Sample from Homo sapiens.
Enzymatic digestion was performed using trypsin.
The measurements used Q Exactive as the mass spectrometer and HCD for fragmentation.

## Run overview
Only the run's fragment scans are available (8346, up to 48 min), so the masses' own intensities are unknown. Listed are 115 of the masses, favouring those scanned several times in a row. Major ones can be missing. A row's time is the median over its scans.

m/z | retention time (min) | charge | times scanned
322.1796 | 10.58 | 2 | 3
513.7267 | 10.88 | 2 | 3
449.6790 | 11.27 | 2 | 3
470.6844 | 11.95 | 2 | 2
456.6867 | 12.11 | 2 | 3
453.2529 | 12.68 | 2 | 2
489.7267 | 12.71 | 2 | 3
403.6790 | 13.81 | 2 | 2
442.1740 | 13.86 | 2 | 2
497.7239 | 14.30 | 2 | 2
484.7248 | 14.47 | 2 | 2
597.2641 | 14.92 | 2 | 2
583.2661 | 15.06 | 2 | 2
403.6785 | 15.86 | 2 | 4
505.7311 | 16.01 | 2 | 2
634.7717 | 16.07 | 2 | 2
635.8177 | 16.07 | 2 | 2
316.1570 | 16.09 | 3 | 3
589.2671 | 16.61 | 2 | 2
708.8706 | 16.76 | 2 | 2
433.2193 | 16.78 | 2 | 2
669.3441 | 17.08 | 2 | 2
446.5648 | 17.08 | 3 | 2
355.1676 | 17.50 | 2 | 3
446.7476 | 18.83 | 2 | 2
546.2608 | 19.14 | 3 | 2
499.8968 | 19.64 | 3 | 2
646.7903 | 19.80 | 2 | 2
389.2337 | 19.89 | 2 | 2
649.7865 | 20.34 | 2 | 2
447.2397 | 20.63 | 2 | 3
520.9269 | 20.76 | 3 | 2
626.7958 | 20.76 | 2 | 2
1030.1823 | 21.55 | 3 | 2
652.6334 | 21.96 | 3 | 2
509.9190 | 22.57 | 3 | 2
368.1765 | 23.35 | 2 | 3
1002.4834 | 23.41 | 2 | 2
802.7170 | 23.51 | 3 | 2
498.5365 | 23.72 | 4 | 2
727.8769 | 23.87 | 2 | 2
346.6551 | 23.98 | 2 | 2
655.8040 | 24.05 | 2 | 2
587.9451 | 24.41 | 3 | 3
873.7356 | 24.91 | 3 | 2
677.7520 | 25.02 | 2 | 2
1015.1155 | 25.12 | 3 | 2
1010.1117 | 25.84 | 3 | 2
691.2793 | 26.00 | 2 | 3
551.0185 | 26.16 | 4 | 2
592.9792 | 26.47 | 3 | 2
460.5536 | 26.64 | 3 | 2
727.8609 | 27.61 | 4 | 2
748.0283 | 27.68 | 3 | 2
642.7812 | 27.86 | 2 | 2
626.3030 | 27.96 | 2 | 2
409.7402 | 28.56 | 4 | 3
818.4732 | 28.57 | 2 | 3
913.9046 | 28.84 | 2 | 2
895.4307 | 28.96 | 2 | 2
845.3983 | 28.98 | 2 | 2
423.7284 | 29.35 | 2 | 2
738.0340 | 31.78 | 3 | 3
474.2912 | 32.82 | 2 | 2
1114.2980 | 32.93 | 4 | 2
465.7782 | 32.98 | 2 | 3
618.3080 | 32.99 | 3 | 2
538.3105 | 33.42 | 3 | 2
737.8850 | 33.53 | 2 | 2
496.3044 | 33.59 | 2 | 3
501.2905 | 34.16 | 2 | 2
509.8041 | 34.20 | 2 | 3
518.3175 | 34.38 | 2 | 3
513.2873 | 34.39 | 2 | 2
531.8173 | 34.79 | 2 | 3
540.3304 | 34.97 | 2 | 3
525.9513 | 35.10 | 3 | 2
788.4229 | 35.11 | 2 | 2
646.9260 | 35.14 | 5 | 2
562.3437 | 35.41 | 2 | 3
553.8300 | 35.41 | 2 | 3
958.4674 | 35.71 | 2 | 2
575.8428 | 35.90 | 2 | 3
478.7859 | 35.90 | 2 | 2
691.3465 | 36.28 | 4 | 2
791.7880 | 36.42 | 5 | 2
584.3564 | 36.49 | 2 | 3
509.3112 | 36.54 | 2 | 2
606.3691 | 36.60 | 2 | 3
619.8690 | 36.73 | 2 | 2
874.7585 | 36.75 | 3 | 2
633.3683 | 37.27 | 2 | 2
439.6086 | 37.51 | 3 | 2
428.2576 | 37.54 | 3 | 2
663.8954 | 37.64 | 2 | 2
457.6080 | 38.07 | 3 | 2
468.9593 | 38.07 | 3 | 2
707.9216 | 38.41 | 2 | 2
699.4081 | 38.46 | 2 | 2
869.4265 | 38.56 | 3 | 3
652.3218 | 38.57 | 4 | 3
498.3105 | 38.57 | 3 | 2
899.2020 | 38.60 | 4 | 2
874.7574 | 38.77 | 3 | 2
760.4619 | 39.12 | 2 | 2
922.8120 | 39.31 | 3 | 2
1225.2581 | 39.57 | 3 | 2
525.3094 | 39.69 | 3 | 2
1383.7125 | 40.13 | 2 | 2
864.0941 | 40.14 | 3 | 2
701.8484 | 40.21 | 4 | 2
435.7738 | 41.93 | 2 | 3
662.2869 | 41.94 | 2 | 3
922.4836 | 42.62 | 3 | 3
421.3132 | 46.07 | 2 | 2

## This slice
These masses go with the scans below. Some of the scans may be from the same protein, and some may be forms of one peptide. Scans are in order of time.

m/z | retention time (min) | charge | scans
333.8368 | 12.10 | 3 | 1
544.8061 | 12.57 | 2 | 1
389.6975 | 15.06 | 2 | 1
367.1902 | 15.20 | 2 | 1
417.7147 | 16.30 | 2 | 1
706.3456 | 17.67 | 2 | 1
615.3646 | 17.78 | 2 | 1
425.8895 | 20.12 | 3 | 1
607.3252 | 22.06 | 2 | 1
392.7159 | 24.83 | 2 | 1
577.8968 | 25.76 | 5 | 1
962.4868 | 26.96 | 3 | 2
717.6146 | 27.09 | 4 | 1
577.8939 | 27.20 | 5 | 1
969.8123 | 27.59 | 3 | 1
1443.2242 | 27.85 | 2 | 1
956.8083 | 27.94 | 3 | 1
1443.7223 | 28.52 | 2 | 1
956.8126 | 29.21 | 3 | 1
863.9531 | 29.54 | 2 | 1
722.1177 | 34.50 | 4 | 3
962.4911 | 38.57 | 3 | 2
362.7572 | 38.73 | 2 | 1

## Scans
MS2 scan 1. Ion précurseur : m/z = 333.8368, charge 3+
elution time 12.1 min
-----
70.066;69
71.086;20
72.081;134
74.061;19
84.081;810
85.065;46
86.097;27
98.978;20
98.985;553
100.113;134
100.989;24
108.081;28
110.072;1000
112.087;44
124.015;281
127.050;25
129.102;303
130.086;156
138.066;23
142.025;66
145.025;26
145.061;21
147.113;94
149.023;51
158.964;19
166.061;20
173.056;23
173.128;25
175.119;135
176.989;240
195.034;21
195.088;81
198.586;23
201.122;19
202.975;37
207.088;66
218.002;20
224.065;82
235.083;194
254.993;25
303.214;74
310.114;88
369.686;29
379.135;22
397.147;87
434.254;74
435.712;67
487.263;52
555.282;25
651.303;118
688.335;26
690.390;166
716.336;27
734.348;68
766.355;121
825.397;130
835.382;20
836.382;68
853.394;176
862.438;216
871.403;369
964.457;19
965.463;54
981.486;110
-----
Fragment ions: immonium V = 72.081 | y1++ = 74.061 | immonium K-NH3 = 84.081 | immonium H = 110.072 | immonium R-NH3 = 112.087 | y1-H2O+ = 129.102 | y1-NH3+ = 130.086 | y1+ = 147.113 | b2+ = 195.088 | b3+ = 310.114 | b4-H2O+ = 379.135 | b4+ = 397.147 | y4-NH3+ = 487.263 | y6+ = 690.390 | b7+ = 766.355 | a8+ = 825.397 | b8-H2O+ = 835.382 | b8+ = 853.394 | y8+ = 862.438
Assignment: HGDSVRNSK (confident)

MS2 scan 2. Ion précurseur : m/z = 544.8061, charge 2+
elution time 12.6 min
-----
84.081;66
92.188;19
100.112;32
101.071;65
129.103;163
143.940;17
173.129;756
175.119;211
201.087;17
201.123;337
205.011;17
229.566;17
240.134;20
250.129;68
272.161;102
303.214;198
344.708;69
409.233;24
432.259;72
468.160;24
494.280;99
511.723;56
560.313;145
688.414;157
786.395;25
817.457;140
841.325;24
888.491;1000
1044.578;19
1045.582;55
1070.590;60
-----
Fragment ions: immonium K-NH3 = 84.081 | immonium Q = 101.071 | a2+ = 173.129 | y1+ = 175.119 | int AE = 201.087 | b2+ = 201.123 | b3+ = 272.161 | y2+ = 303.214 | y5++ = 344.708 | y6++ = 409.233 | y3+ = 432.259 | y8++ = 494.280 | y4+ = 560.313 | y5+ = 688.414 | b7+ = 786.395 | y6+ = 817.457 | y7+ = 888.491
Assignment: TVAEKQEKR (confident)

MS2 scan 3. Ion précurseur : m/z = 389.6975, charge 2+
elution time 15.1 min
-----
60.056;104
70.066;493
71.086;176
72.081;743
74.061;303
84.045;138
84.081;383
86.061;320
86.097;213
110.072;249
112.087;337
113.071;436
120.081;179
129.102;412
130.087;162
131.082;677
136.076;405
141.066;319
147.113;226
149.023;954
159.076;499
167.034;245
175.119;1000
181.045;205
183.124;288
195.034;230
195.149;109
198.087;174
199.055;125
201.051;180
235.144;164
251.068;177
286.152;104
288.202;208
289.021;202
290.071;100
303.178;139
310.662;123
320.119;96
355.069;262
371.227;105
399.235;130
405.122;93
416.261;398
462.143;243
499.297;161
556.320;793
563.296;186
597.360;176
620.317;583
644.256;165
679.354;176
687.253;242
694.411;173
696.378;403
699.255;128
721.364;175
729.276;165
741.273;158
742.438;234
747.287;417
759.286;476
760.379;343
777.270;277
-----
Fragment ions: immonium T = 74.061 | immonium Q-NH3 = 84.045 | immonium L/I = 86.097 | immonium R-NH3 = 112.087 | a2+ = 131.082 | b2-H2O+ = 141.066 | b2+ = 159.076 | y1+ = 175.119 | b3-H2O+ = 198.087 | y2+ = 288.202 | y5++ = 310.662 | y3-NH3+ = 399.235 | y3+ = 416.261 | y4-CH4SO+ = 499.297 | y5-CH4SO+ = 556.320 | y4+ = 563.296 | y5+ = 620.317 | y6+ = 721.364
Assignment: GTGM[Oxidation]QIR (confident)

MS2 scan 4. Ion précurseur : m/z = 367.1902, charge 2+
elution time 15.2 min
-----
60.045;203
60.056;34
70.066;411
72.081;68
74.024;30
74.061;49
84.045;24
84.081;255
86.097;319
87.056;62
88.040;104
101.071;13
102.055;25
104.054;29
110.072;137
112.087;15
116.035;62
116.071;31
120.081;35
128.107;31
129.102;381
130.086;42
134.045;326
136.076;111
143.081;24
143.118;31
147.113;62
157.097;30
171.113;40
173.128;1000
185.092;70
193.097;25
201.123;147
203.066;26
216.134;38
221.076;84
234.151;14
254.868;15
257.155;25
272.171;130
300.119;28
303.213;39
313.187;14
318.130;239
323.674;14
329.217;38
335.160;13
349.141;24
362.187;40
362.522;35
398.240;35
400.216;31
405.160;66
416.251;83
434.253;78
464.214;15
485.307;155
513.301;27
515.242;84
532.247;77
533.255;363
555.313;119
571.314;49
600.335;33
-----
Fragment ions: a1+ = 60.045 | immonium P = 70.066 | immonium K-NH3 = 84.081 | immonium L/I = 86.097 | immonium D = 88.040 | y1-H2O+ = 116.035 | y1+ = 134.045 | int SP-CO = 157.097 | a2+ = 173.128 | int SP = 185.092 | b2+ = 201.123 | y2-H2O+ = 203.066 | int KS = 216.134 | y2+ = 221.076 | b5++ = 257.155 | y3-H2O+ = 300.119 | int KSP = 313.187 | y3+ = 318.130 | y6++ = 323.674 | b3+ = 329.217 | b4-H2O+ = 398.240 | int KSPS = 400.216 | y4+ = 405.160 | b4+ = 416.251 | a5+ = 485.307 | b5+ = 513.301 | y5-H2O+ = 515.242 | y5+ = 533.255 | b6+ = 600.335
Assignment: SLKSPSD (confident)

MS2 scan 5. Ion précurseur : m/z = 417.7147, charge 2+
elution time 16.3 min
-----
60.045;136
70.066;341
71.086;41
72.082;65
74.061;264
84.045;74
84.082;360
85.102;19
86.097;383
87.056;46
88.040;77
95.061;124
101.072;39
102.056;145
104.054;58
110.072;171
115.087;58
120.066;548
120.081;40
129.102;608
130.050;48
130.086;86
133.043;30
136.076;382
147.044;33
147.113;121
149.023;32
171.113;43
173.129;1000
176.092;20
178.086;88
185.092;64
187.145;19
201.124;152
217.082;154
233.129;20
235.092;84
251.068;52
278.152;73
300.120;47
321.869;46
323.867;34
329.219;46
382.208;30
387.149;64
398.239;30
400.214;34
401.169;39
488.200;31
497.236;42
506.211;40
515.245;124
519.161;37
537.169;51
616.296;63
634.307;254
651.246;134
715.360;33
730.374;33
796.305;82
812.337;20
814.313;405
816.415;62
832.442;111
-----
Compared with scan 4, the neutral mass is about 101.05 Da heavier. Shared peaks include scan 4's b2+ and b3+. Moved by the same mass: that scan's y1+ to 235.092 (y2+ here), y4+ to 506.211 (y5+ here), y5+ to 634.307 (y6+ here).
Fragment ions: a1+ = 60.045 | immonium P = 70.066 | immonium T = 74.061 | immonium K-NH3 = 84.082 | immonium L/I = 86.097 | immonium D = 88.040 | y1-H2O+ = 102.056 | y1+ = 120.066 | a2+ = 173.129 | int SP = 185.092 | b2+ = 201.124 | y2-H2O+ = 217.082 | y2+ = 235.092 | int PSD = 300.120 | b3+ = 329.219 | int SPSD = 387.149 | b4-H2O+ = 398.239 | y4-H2O+ = 401.169 | y5-H2O+ = 488.200 | y5+ = 506.211 | y6-H2O+ = 616.296 | y6+ = 634.307 | b7+ = 715.360
Assignment: SLKSPSDT (probable)

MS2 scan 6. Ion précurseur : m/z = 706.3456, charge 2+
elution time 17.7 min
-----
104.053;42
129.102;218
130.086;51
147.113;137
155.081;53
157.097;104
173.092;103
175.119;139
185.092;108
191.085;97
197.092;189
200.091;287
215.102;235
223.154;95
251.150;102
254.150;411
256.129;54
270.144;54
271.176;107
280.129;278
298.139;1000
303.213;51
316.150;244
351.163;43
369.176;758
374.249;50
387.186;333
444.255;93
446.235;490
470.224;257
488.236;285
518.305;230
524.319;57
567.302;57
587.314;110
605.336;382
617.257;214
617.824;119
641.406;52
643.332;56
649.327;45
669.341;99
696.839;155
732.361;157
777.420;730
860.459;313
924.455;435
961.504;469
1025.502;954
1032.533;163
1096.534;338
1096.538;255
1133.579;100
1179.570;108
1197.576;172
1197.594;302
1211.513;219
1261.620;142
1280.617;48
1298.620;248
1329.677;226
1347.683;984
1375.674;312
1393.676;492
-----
Fragment ions: immonium M = 104.053 | y1-H2O+ = 129.102 | y1-NH3+ = 130.086 | y1+ = 147.113 | int TA-H2O = 155.081 | int TA = 173.092 | b2-H2O+ = 197.092 | b2+ = 215.102 | b3-H2O+ = 298.139 | y2+ = 303.213 | b3+ = 316.150 | b4-H2O+ = 369.176 | y3+ = 374.249 | b4+ = 387.186 | y4-NH3+ = 444.255 | b5-H2O+ = 470.224 | b5+ = 488.236 | y5+ = 518.305 | y6+ = 605.336 | b6-H2O+ = 617.257 | y8+ = 777.420 | y9-CH4SO+ = 860.459 | y9+ = 924.455 | y10-CH4SO+ = 961.504 | y10+ = 1025.502 | y11+ = 1096.538 | y12-H2O+ = 1179.570 | y12+ = 1197.594 | y13-H2O+ = 1280.617
Assignment: [Acetyl]-ATTATM[Oxidation]ATSGSARK (confident)

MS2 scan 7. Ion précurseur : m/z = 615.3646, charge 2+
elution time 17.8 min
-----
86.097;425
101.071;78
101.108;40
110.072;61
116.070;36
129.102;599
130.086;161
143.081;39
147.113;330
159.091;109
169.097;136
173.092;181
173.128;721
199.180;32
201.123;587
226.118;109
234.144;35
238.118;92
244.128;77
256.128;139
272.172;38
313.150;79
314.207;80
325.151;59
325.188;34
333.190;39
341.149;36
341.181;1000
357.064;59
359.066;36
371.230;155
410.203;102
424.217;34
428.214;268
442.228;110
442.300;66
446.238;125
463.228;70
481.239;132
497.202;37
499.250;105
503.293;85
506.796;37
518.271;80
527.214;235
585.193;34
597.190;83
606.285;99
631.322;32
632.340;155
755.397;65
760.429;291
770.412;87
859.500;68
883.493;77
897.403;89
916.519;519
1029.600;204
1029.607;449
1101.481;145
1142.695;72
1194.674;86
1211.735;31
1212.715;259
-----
Fragment ions: immonium L/I = 86.097 | immonium K = 101.108 | y1-H2O+ = 129.102 | y1-NH3+ = 130.086 | y1+ = 147.113 | a2+ = 173.128 | b2+ = 201.123 | b3+ = 314.207 | b4+ = 371.230 | y4+ = 503.293 | y9-NH3++ = 506.796 | y5+ = 632.340 | y6+ = 760.429 | y7+ = 859.500 | y8+ = 916.519 | y9+ = 1029.607 | y10+ = 1142.695
Assignment: SLLGVKENNKK (confident)

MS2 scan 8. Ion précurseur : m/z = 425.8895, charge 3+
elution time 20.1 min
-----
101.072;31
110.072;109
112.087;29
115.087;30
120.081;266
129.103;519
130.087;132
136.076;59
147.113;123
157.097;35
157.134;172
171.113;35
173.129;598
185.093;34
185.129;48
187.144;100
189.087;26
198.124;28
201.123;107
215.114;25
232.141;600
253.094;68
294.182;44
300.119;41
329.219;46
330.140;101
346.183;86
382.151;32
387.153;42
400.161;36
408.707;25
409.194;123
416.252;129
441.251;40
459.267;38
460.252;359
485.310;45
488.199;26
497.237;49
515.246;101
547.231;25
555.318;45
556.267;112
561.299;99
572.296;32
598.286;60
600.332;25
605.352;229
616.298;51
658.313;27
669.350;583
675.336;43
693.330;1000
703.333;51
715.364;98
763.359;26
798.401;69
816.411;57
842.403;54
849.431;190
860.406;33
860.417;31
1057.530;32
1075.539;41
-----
Against scan 5, this peptide measures about 441.23 Da heavier. Shared peaks include that scan's b2+, b3+ and b7+. Moved by the same mass: scan 5's y1+ to 561.299 (y5+ here), y6+ to 1075.539 (y10+ here).
Fragment ions: immonium R-NH3 = 112.087 | a2+ = 173.129 | b2+ = 201.123 | y2-NH3+ = 215.114 | y2+ = 232.141 | int PSD = 300.119 | b3+ = 329.219 | y3-NH3+ = 330.140 | int SPSD = 387.153 | b8++ = 408.707 | b4+ = 416.252 | y4+ = 460.252 | y5+ = 561.299 | b6+ = 600.332 | y6-H2O+ = 658.313 | b7+ = 715.364 | y7+ = 763.359 | b8-H2O+ = 798.401 | b8+ = 816.411 | y8-H2O+ = 842.403 | y8+ = 860.406 | y10-H2O+ = 1057.530 | y10+ = 1075.539
Assignment: SLKSPSDTLDGR (confident)

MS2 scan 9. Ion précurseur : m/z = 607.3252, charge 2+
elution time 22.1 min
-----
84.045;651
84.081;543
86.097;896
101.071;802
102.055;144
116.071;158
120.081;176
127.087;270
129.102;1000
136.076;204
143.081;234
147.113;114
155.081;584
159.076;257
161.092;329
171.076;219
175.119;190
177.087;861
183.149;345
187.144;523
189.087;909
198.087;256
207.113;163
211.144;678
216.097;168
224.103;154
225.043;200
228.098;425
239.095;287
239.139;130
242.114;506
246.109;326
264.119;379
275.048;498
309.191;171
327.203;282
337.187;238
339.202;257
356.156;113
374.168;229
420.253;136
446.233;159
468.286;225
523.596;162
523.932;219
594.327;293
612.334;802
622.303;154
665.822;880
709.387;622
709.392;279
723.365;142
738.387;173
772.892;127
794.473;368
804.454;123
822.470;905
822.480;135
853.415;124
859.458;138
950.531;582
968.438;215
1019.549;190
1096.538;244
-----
Fragment ions: nothing assigned
Assignment: none found

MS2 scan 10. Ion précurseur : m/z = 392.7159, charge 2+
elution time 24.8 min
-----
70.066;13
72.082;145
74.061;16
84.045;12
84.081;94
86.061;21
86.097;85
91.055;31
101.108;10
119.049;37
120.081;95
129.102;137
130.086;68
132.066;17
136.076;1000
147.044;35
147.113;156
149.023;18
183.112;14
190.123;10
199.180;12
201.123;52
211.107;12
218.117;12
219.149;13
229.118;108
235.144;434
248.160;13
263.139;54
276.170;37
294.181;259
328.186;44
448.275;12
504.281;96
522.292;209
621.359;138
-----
Fragment ions: nothing assigned
Assignment: unidentified

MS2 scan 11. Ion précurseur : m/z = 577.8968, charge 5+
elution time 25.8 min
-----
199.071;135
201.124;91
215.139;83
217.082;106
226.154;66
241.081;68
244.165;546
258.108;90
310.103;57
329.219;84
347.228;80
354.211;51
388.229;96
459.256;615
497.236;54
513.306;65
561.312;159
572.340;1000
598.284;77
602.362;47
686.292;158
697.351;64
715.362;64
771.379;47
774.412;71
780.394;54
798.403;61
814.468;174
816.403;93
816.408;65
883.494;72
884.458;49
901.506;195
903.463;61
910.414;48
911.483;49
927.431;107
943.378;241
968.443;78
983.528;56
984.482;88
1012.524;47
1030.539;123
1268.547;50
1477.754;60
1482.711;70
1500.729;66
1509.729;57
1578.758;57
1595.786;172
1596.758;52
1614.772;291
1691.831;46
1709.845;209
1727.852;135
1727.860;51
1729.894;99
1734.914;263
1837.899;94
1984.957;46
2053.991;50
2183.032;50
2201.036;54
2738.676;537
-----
Compared with scan 8, the neutral mass is about 1609.80 Da heavier. The peaks in common include scan 8's b2+, b3+, b7+ and b8+.
Fragment ions: int DT-H2O = 199.071 | b2+ = 201.124 | int TL = 215.139 | int DT = 217.082 | y2-H2O+ = 226.154 | y2+ = 244.165 | int QE = 258.108 | b3+ = 329.219 | y3-H2O+ = 354.211 | y4+ = 459.256 | b5+ = 513.306 | y5+ = 572.340 | b7-H2O+ = 697.351 | b7+ = 715.362 | b8-H2O+ = 798.403 | y7+ = 814.468 | b8+ = 816.408 | y8-H2O+ = 883.494 | y8+ = 901.506 | b9-H2O+ = 911.483 | y9-H2O+ = 1012.524 | y9+ = 1030.539 | b14-H2O+ = 1482.711 | b14+ = 1500.729 | b15-H2O+ = 1596.758 | b15+ = 1614.772 | b16-H2O+ = 1709.845 | b16+ = 1727.852 | b17-H2O+ = 1837.899 | b18+ = 1984.957 | b19-H2O+ = 2053.991 | b20-H2O+ = 2183.032 | b20+ = 2201.036
Assignment: SLKSPSDTLDGRNENLQESEILSQPK (confident)

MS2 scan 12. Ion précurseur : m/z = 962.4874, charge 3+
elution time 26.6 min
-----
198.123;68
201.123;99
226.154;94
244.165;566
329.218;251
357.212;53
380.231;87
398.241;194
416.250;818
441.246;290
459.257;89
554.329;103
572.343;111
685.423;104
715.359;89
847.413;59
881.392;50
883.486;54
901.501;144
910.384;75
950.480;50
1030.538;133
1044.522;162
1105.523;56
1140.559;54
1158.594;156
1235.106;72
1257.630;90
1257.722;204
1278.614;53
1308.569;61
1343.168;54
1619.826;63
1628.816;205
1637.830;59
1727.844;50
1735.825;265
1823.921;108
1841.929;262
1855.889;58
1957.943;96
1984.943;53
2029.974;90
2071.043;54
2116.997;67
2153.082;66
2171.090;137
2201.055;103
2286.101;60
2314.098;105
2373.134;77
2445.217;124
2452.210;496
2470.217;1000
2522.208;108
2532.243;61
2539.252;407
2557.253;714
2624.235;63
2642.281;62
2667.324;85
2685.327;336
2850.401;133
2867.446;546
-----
Same neutral mass as scan 11, at another charge. Shared peaks include that scan's b16+, b18+, b20+, y2+, y4+, y5+, y8+ and y9+.
Fragment ions: b2+ = 201.123 | y2-H2O+ = 226.154 | y2+ = 244.165 | b3+ = 329.218 | b4-H2O+ = 398.241 | b4+ = 416.250 | y4-H2O+ = 441.246 | y4+ = 459.257 | y5-H2O+ = 554.329 | y5+ = 572.343 | y6+ = 685.423 | b7+ = 715.359 | y8-H2O+ = 883.486 | y8+ = 901.501 | y9+ = 1030.538 | b10+ = 1044.522 | y10+ = 1158.594 | b12+ = 1257.630 | y24++ = 1343.168 | y14+ = 1628.816 | b16+ = 1727.844 | y16-H2O+ = 1823.921 | y16+ = 1841.929 | b17+ = 1855.889 | b18+ = 1984.943 | y19-H2O+ = 2153.082 | y19+ = 2171.090 | b20+ = 2201.055 | y20+ = 2286.101 | b21+ = 2314.098 | y21+ = 2373.134 | y22-H2O+ = 2452.210 | y22+ = 2470.217 | y23-H2O+ = 2539.252 | y23+ = 2557.253 | b24-H2O+ = 2624.235 | b24+ = 2642.281 | y24-H2O+ = 2667.324 | y24+ = 2685.327
Assignment: SLKSPSDTLDGRNENLQESEILSQPK (confident)

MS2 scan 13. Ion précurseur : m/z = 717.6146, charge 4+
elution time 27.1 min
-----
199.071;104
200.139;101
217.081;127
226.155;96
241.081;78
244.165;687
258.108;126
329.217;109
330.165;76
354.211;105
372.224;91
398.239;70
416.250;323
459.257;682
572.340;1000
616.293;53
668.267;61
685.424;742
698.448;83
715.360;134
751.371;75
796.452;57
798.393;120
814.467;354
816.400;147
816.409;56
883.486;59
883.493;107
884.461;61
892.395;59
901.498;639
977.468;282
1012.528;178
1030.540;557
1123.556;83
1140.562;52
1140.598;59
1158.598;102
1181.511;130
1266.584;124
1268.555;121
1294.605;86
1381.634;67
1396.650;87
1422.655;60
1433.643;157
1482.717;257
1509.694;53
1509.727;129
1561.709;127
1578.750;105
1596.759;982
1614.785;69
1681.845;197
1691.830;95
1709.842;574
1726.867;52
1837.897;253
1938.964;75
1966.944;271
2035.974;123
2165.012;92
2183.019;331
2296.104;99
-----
Fragment ions: nothing assigned
Assignment: unknown

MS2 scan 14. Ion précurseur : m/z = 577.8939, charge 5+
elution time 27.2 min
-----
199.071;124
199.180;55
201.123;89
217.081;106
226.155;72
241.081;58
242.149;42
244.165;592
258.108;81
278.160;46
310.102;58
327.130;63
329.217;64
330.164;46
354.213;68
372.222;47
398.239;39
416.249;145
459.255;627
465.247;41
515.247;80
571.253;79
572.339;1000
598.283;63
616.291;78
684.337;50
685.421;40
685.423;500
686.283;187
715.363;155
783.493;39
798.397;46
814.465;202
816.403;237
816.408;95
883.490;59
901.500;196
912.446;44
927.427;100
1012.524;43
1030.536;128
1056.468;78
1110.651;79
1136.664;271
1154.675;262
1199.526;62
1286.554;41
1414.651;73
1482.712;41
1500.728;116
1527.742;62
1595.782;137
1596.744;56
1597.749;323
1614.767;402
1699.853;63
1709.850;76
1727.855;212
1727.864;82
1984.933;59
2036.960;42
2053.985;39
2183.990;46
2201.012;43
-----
Same neutral mass as scan 12, at another charge. Shared peaks include scan 12's b18+, b20+, y2+, y4+, y5+, y6+, y8+ and y9+.
Fragment ions: int DT-H2O = 199.071 | b2+ = 201.123 | int DT = 217.081 | y2-H2O+ = 226.155 | int LQ = 242.149 | y2+ = 244.165 | int QE = 258.108 | y5-NH3++ = 278.160 | b3+ = 329.217 | int DTL = 330.164 | y3-H2O+ = 354.213 | y3+ = 372.222 | b4-H2O+ = 398.239 | b4+ = 416.249 | y4+ = 459.255 | b9++ = 465.247 | y5+ = 572.339 | y6+ = 685.423 | b7+ = 715.363 | b8-H2O+ = 798.397 | y7+ = 814.465 | b8+ = 816.408 | y8-H2O+ = 883.490 | y8+ = 901.500 | y9-H2O+ = 1012.524 | y9+ = 1030.536 | b14-H2O+ = 1482.712 | b14+ = 1500.728 | b15-H2O+ = 1596.744 | b15-NH3+ = 1597.749 | b15+ = 1614.767 | a16+ = 1699.853 | b16-H2O+ = 1709.850 | b16+ = 1727.855 | b18+ = 1984.933 | b19-H2O+ = 2053.985 | b20-NH3+ = 2183.990 | b20+ = 2201.012
Assignment: SLKSPSDTLDGRNENLQESEILSQPK (confident)

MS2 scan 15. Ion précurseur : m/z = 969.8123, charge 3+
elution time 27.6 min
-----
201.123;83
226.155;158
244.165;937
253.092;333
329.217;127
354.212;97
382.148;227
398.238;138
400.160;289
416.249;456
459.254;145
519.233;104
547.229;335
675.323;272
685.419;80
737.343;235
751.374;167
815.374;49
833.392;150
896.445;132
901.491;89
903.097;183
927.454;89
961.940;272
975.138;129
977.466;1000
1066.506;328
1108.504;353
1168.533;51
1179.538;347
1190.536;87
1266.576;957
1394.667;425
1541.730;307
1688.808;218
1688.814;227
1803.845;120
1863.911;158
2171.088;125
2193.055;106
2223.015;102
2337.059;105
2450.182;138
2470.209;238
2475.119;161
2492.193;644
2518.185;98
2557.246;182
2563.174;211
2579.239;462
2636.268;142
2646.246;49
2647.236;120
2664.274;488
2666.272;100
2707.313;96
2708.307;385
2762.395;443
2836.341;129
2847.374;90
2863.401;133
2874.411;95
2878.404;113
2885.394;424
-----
Fragment ions: b2+ = 201.123 | y2-H2O+ = 226.155 | y2+ = 244.165 | b3+ = 329.217 | y3-H2O+ = 354.212 | b4-H2O+ = 398.238 | b4+ = 416.249 | y4+ = 459.254 | y6+ = 685.419 | y8+ = 901.491 | b21++ = 1168.533 | y16+ = 1863.911 | y19+ = 2193.055 | b20+ = 2223.015 | y22-NH3+ = 2475.119 | y22+ = 2492.193 | b23-H2O+ = 2518.185 | y23+ = 2579.239 | a24+ = 2636.268 | b24-H2O+ = 2646.246 | b24-NH3+ = 2647.236 | b24+ = 2664.274 | y24+ = 2707.313
Assignment: SLKSPSDTLDGRNENLQESEILSQPK, carrying a sodium ion in place of a proton (+21.982 Da) at an undetermined site (possible)

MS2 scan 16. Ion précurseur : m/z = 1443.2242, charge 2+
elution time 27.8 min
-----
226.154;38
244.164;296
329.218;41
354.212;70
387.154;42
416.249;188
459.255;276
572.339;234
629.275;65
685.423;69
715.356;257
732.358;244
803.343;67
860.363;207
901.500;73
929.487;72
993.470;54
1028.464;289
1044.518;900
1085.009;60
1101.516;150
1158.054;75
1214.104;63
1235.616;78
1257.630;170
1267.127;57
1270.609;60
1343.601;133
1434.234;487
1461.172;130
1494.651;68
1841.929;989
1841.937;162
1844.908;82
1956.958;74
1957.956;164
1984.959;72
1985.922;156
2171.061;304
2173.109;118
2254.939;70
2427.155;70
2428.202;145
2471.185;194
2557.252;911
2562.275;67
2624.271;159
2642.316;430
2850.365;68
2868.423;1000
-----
Same neutral mass as scan 14, at another charge. The peaks in common include scan 14's b4+, b7+, b18+, y2+, y4+, y5+, y6+ and y8+.
Fragment ions: y2-H2O+ = 226.154 | y2+ = 244.164 | b3+ = 329.218 | y3-H2O+ = 354.212 | b4+ = 416.249 | y4+ = 459.255 | y5+ = 572.339 | int PSDTLD = 629.275 | y6+ = 685.423 | b7+ = 715.356 | y8+ = 901.500 | b9+ = 929.487 | b10+ = 1044.518 | b22++ = 1214.104 | y22++ = 1235.616 | b12+ = 1257.630 | y23-NH3++ = 1270.609 | prec-H2O++ = 1434.234 | y16+ = 1841.937 | y17+ = 1956.958 | y17+ M+1 = 1957.956 | b18+ = 1984.959 | y19+ = 2171.061 | b22+ = 2427.155 | y23+ = 2557.252 | b24-H2O+ = 2624.271 | b24+ = 2642.316
Assignment: SLKSPSDTLDGRNENLQESEILSQPK (probable)

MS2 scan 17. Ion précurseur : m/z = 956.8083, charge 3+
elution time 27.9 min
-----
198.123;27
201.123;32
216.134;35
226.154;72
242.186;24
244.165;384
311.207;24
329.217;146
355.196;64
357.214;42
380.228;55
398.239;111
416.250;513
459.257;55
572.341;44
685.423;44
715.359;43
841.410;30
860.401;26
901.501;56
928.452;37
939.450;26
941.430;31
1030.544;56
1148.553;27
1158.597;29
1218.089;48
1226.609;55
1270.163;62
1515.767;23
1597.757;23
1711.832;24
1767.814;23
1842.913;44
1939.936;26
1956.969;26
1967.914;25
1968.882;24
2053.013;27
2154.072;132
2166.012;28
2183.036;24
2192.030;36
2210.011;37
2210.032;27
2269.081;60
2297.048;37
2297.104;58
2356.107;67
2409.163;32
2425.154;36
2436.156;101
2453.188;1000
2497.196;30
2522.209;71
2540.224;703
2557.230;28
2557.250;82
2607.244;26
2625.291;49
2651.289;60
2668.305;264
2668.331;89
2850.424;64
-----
Fragment ions: int KS-H2O = 198.123 | b2+ = 201.123 | int KS = 216.134 | y2-H2O+ = 226.154 | int LK = 242.186 | y2+ = 244.165 | b3-H2O+ = 311.207 | b3+ = 329.217 | y3-NH3+ = 355.196 | b4-H2O+ = 398.239 | b4+ = 416.250 | y4+ = 459.257 | y5+ = 572.341 | y6+ = 685.423 | b7+ = 715.359 | y8+ = 901.501 | y9+ = 1030.544 | y10+ = 1158.597 | y22-H2O++ = 1218.089 | b15+ = 1597.757 | y17+ = 1939.936 | b18+ = 1967.914 | y18+ = 2053.013 | y19+ = 2154.072 | b20-H2O+ = 2166.012 | y20+ = 2269.081 | b21+ = 2297.104 | y21+ = 2356.107 | y22-NH3+ = 2436.156 | y22+ = 2453.188 | b23+ = 2497.196 | y23-H2O+ = 2522.209 | y23+ = 2540.224 | b24-H2O+ = 2607.244 | b24+ = 2625.291 | y24-NH3+ = 2651.289 | y24+ = 2668.305
Assignment: SLKSPSDTLDGRN[Ammonia-loss]ENLQESEILSQPK (unlikely); else SLKSPSDTLDGRNEN[Ammonia-loss]LQESEILSQPK (unlikely)
The site of the modification is ambiguous.

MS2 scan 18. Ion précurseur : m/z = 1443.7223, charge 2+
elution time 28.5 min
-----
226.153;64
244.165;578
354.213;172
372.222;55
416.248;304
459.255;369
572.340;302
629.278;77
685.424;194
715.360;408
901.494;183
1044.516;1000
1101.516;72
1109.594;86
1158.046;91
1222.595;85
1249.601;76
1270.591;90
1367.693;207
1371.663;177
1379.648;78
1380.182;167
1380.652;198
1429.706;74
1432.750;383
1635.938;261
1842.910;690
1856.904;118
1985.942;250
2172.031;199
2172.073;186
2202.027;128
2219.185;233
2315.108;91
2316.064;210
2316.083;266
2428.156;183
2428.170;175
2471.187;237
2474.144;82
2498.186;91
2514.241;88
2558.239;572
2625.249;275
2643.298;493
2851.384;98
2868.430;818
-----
Fragment ions: y2-H2O+ = 226.153 | y2+ = 244.165 | y3-H2O+ = 354.213 | y3+ = 372.222 | b4+ = 416.248 | y4+ = 459.255 | y5+ = 572.340 | int PSDTLD = 629.278 | y6+ = 685.424 | b7+ = 715.360 | y8+ = 901.494 | b10+ = 1044.516 | b20++ = 1101.516 | b21++ = 1158.046 | b23-NH3++ = 1249.601 | y23-H2O++ = 1270.591 | b13+ = 1371.663 | y16+ = 1842.910 | b17+ = 1856.904 | b18+ = 1985.942 | y19+ = 2172.073 | b20+ = 2202.027 | b21+ = 2315.108 | b22+ = 2428.170 | y22+ = 2471.187 | b23-NH3+ = 2498.186 | y23+ = 2558.239 | b24-H2O+ = 2625.249 | b24+ = 2643.298
Assignment: SLKSPSDTLDGRNENLQ[Deamidated]ESEILSQPK (possible); else SLKSPSDTLDGRN[Deamidated]ENLQESEILSQPK (unlikely); else SLKSPSDTLDGRNEN[Deamidated]LQESEILSQPK (unlikely)
The site of the modification is ambiguous.

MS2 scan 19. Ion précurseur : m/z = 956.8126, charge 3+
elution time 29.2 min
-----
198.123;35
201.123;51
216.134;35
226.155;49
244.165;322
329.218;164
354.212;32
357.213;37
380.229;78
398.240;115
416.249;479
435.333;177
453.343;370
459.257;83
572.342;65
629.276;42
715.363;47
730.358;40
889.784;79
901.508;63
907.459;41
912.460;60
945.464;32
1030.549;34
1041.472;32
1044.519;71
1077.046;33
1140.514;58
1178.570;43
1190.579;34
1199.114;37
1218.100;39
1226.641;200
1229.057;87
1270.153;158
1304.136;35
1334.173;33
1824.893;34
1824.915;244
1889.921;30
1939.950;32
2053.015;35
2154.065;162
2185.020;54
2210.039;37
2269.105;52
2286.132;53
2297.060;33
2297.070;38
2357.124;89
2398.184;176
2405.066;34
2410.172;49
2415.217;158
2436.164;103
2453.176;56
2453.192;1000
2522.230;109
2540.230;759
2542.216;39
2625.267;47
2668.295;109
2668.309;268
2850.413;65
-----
Fragment ions: int KS-H2O = 198.123 | b2+ = 201.123 | int KS = 216.134 | y2-H2O+ = 226.155 | y2+ = 244.165 | b3+ = 329.218 | y3-H2O+ = 354.212 | b4-H2O+ = 398.240 | b4+ = 416.249 | y4+ = 459.257 | y5+ = 572.342 | int PSDTLD = 629.276 | b7+ = 715.363 | y8+ = 901.508 | b9-NH3+ = 912.460 | y9+ = 1030.549 | b10+ = 1044.519 | y21++ = 1178.570 | y22-H2O++ = 1218.100 | b24-H2O++ = 1304.136 | y16+ = 1824.915 | y17+ = 1939.950 | y18+ = 2053.015 | y19+ = 2154.065 | y20+ = 2269.105 | b21+ = 2297.070 | b22+ = 2410.172 | y22-NH3+ = 2436.164 | y22+ = 2453.176 | y23-H2O+ = 2522.230 | y23+ = 2540.230 | b24+ = 2625.267 | y24+ = 2668.309
Assignment: SLKSPSDTLDGRN[Ammonia-loss]ENLQESEILSQPK (unlikely); else SLKSPSDTLDGRNEN[Ammonia-loss]LQESEILSQPK (unlikely)
The site of the modification is ambiguous.

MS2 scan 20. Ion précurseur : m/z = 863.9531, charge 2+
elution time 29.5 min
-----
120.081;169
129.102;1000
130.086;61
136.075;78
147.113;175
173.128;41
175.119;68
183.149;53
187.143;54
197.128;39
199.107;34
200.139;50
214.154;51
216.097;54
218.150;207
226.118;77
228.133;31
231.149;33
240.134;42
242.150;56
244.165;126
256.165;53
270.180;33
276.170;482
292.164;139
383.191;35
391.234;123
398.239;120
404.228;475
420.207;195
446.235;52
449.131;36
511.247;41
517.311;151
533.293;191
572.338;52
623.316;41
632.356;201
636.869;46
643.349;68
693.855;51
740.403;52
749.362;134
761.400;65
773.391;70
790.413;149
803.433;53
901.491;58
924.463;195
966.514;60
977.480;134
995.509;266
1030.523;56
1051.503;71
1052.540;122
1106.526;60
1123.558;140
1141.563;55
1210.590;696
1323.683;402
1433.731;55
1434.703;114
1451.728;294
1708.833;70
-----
Fragment ions: immonium F = 120.081 | y1-H2O+ = 129.102 | y1-NH3+ = 130.086 | immonium Y = 136.075 | y1+ = 147.113 | y2-H2O+ = 200.139 | int QI-CO = 214.154 | int SQ = 216.097 | y2+ = 218.150 | int QI = 242.150 | b2+ = 276.170 | b3+ = 404.228 | y4+ = 420.207 | b4+ = 517.311 | y5+ = 533.293 | y6+ = 632.356 | y7+ = 761.400 | y14++ = 790.413 | b7+ = 803.433 | y8+ = 924.463 | b8+ = 966.514 | y9-H2O+ = 977.480 | y9+ = 995.509 | y10-NH3+ = 1106.526 | y10+ = 1123.558 | y11+ = 1210.590 | y12+ = 1323.683 | y13-H2O+ = 1433.731 | y13-NH3+ = 1434.703 | y13+ = 1451.728
Assignment: FKQISQAYEVLSDAK (confident)

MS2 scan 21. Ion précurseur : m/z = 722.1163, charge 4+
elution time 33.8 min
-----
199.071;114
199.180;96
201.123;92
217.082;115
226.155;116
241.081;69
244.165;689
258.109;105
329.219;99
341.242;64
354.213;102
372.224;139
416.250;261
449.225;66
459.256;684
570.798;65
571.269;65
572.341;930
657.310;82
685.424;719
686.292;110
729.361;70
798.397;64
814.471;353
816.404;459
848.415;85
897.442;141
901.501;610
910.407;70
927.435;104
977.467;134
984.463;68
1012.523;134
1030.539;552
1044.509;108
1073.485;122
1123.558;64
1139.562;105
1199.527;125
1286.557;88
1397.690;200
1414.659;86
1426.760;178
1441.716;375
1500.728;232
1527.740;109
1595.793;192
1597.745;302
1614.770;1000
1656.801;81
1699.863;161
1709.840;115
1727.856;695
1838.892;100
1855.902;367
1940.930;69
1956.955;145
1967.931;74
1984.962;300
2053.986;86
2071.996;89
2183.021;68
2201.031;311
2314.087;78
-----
The same neutral mass as scan 16, at another charge, but 6 min later. The peaks in common include that scan's b4+, b18+, y2+, y4+, y5+, y6+, y8+ and y17+.
Fragment ions: int DT-H2O = 199.071 | b2+ = 201.123 | int DT = 217.082 | y2-H2O+ = 226.155 | y2+ = 244.165 | int QE = 258.109 | b3+ = 329.219 | y3-H2O+ = 354.213 | y3+ = 372.224 | b4+ = 416.250 | y4+ = 459.256 | y10-H2O++ = 570.798 | y5+ = 572.341 | y6+ = 685.424 | b8-H2O+ = 798.397 | y7+ = 814.471 | b8+ = 816.404 | y8+ = 901.501 | b18-NH3++ = 984.463 | y9-H2O+ = 1012.523 | y9+ = 1030.539 | b14+ = 1500.728 | b15-NH3+ = 1597.745 | b15+ = 1614.770 | a16+ = 1699.863 | b16-H2O+ = 1709.840 | b16+ = 1727.856 | b17-NH3+ = 1838.892 | b17+ = 1855.902 | y17+ = 1956.955 | b18-NH3+ = 1967.931 | b18+ = 1984.962 | b19-H2O+ = 2053.986 | b19+ = 2071.996 | b20-H2O+ = 2183.021 | b20+ = 2201.031
Assignment: SLKSPSDTLDGRNENLQESEILSQPK (confident)

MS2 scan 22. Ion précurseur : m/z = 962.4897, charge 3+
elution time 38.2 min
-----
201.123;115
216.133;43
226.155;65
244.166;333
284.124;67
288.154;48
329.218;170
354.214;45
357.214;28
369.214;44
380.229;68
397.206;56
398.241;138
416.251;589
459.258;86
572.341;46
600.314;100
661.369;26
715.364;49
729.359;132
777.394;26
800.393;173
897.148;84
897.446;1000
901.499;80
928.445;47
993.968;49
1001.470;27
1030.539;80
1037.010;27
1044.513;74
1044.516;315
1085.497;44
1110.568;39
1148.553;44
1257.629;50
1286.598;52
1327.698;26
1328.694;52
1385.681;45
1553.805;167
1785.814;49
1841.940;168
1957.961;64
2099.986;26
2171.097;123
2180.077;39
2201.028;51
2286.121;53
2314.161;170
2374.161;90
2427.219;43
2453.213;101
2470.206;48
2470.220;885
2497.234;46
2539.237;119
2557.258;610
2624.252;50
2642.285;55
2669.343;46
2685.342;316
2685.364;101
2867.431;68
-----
The same neutral mass as scan 11, at another charge, but 12 min later. Shared peaks include that scan's b3+, b7+, b20+, y2+, y4+, y5+, y8+ and y9+.
Fragment ions: b2+ = 201.123 | int KS = 216.133 | y2-H2O+ = 226.155 | y2+ = 244.166 | b3+ = 329.218 | y3-H2O+ = 354.214 | b4-H2O+ = 398.241 | b4+ = 416.251 | y4+ = 459.258 | y5+ = 572.341 | b7+ = 715.364 | y8+ = 901.499 | y9+ = 1030.539 | b10+ = 1044.516 | b21-H2O++ = 1148.553 | b12+ = 1257.629 | y16+ = 1841.940 | y19+ = 2171.097 | b20+ = 2201.028 | y20+ = 2286.121 | b22+ = 2427.219 | y22-NH3+ = 2453.213 | y22+ = 2470.206 | b23-NH3+ = 2497.234 | y23-H2O+ = 2539.237 | y23+ = 2557.258 | b24-H2O+ = 2624.252 | b24+ = 2642.285 | y24+ = 2685.342
Assignment: SLKSPSDTLDGRNENLQESEILSQPK (confident)

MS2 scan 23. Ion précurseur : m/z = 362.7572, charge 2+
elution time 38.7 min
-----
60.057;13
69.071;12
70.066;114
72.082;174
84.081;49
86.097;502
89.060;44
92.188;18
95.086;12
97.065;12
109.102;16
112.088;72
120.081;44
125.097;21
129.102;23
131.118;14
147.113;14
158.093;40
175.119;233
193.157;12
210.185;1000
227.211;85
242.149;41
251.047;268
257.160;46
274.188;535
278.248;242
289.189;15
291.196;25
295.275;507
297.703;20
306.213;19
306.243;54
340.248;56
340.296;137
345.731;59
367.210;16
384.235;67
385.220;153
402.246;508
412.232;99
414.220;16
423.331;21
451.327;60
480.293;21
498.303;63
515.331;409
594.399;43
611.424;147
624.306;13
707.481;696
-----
Fragment ions: nothing assigned
Assignment: unidentified

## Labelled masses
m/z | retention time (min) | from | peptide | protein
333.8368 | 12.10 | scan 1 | HGDSVRNSK | KRT1 (or a close relative)
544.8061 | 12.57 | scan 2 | TVAEKQEKR | LUC7L
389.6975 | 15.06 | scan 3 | GTGM[Oxidation]QIR | DNAJA1
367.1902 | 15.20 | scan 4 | SLKSPSD | PALB2
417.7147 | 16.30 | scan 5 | SLKSPSDT | PALB2
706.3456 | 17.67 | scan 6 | [Acetyl]-ATTATM[Oxidation]ATSGSARK | EIF4A3
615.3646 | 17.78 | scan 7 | SLLGVKENNKK | RNPS1
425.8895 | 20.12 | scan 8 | SLKSPSDTLDGR | PALB2
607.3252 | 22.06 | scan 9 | unlabelled | -
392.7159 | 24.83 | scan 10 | unlabelled | -
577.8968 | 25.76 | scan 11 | SLKSPSDTLDGRNENLQESEILSQPK | PALB2
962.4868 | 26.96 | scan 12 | SLKSPSDTLDGRNENLQESEILSQPK | PALB2
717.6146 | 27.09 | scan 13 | unlabelled | -
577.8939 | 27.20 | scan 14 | SLKSPSDTLDGRNENLQESEILSQPK | PALB2
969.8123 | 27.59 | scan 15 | SLKSPSDTLDGRNENLQESEILSQPK and a sodium ion in place of a proton (+21.982 Da), position not fixed by the fragments (only a guess) | PALB2, if the peptide is right
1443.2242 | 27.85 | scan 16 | SLKSPSDTLDGRNENLQESEILSQPK | PALB2
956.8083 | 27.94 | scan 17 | SLKSPSDTLDGRN[Ammonia-loss]ENLQESEILSQPK (only a guess) | PALB2, if the peptide is right
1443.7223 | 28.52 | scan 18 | SLKSPSDTLDGRNENLQ[Deamidated]ESEILSQPK (site uncertain) | PALB2
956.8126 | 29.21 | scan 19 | SLKSPSDTLDGRN[Ammonia-loss]ENLQESEILSQPK (only a guess) | PALB2, if the peptide is right
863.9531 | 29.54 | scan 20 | FKQISQAYEVLSDAK | DNAJA1
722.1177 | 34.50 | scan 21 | SLKSPSDTLDGRNENLQESEILSQPK | PALB2
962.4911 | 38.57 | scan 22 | SLKSPSDTLDGRNENLQESEILSQPK | PALB2
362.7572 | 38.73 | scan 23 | unlabelled | -

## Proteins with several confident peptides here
- Scans 3 and 20: 2 peptides of DnaJ homolog subfamily A member 1 (DNAJA1, P31689). These scans cover residues 45-59 and 155-161 of its 397 residues.
- Scans 4, 5, 8, 11, 12, 14, 16, 18, 21 and 22: 4 peptides of Partner and localizer of BRCA2 (PALB2, Q86YC2). These scans cover residues 354-379 of its 1186 residues. Scans 15, 17 and 19 may belong here too.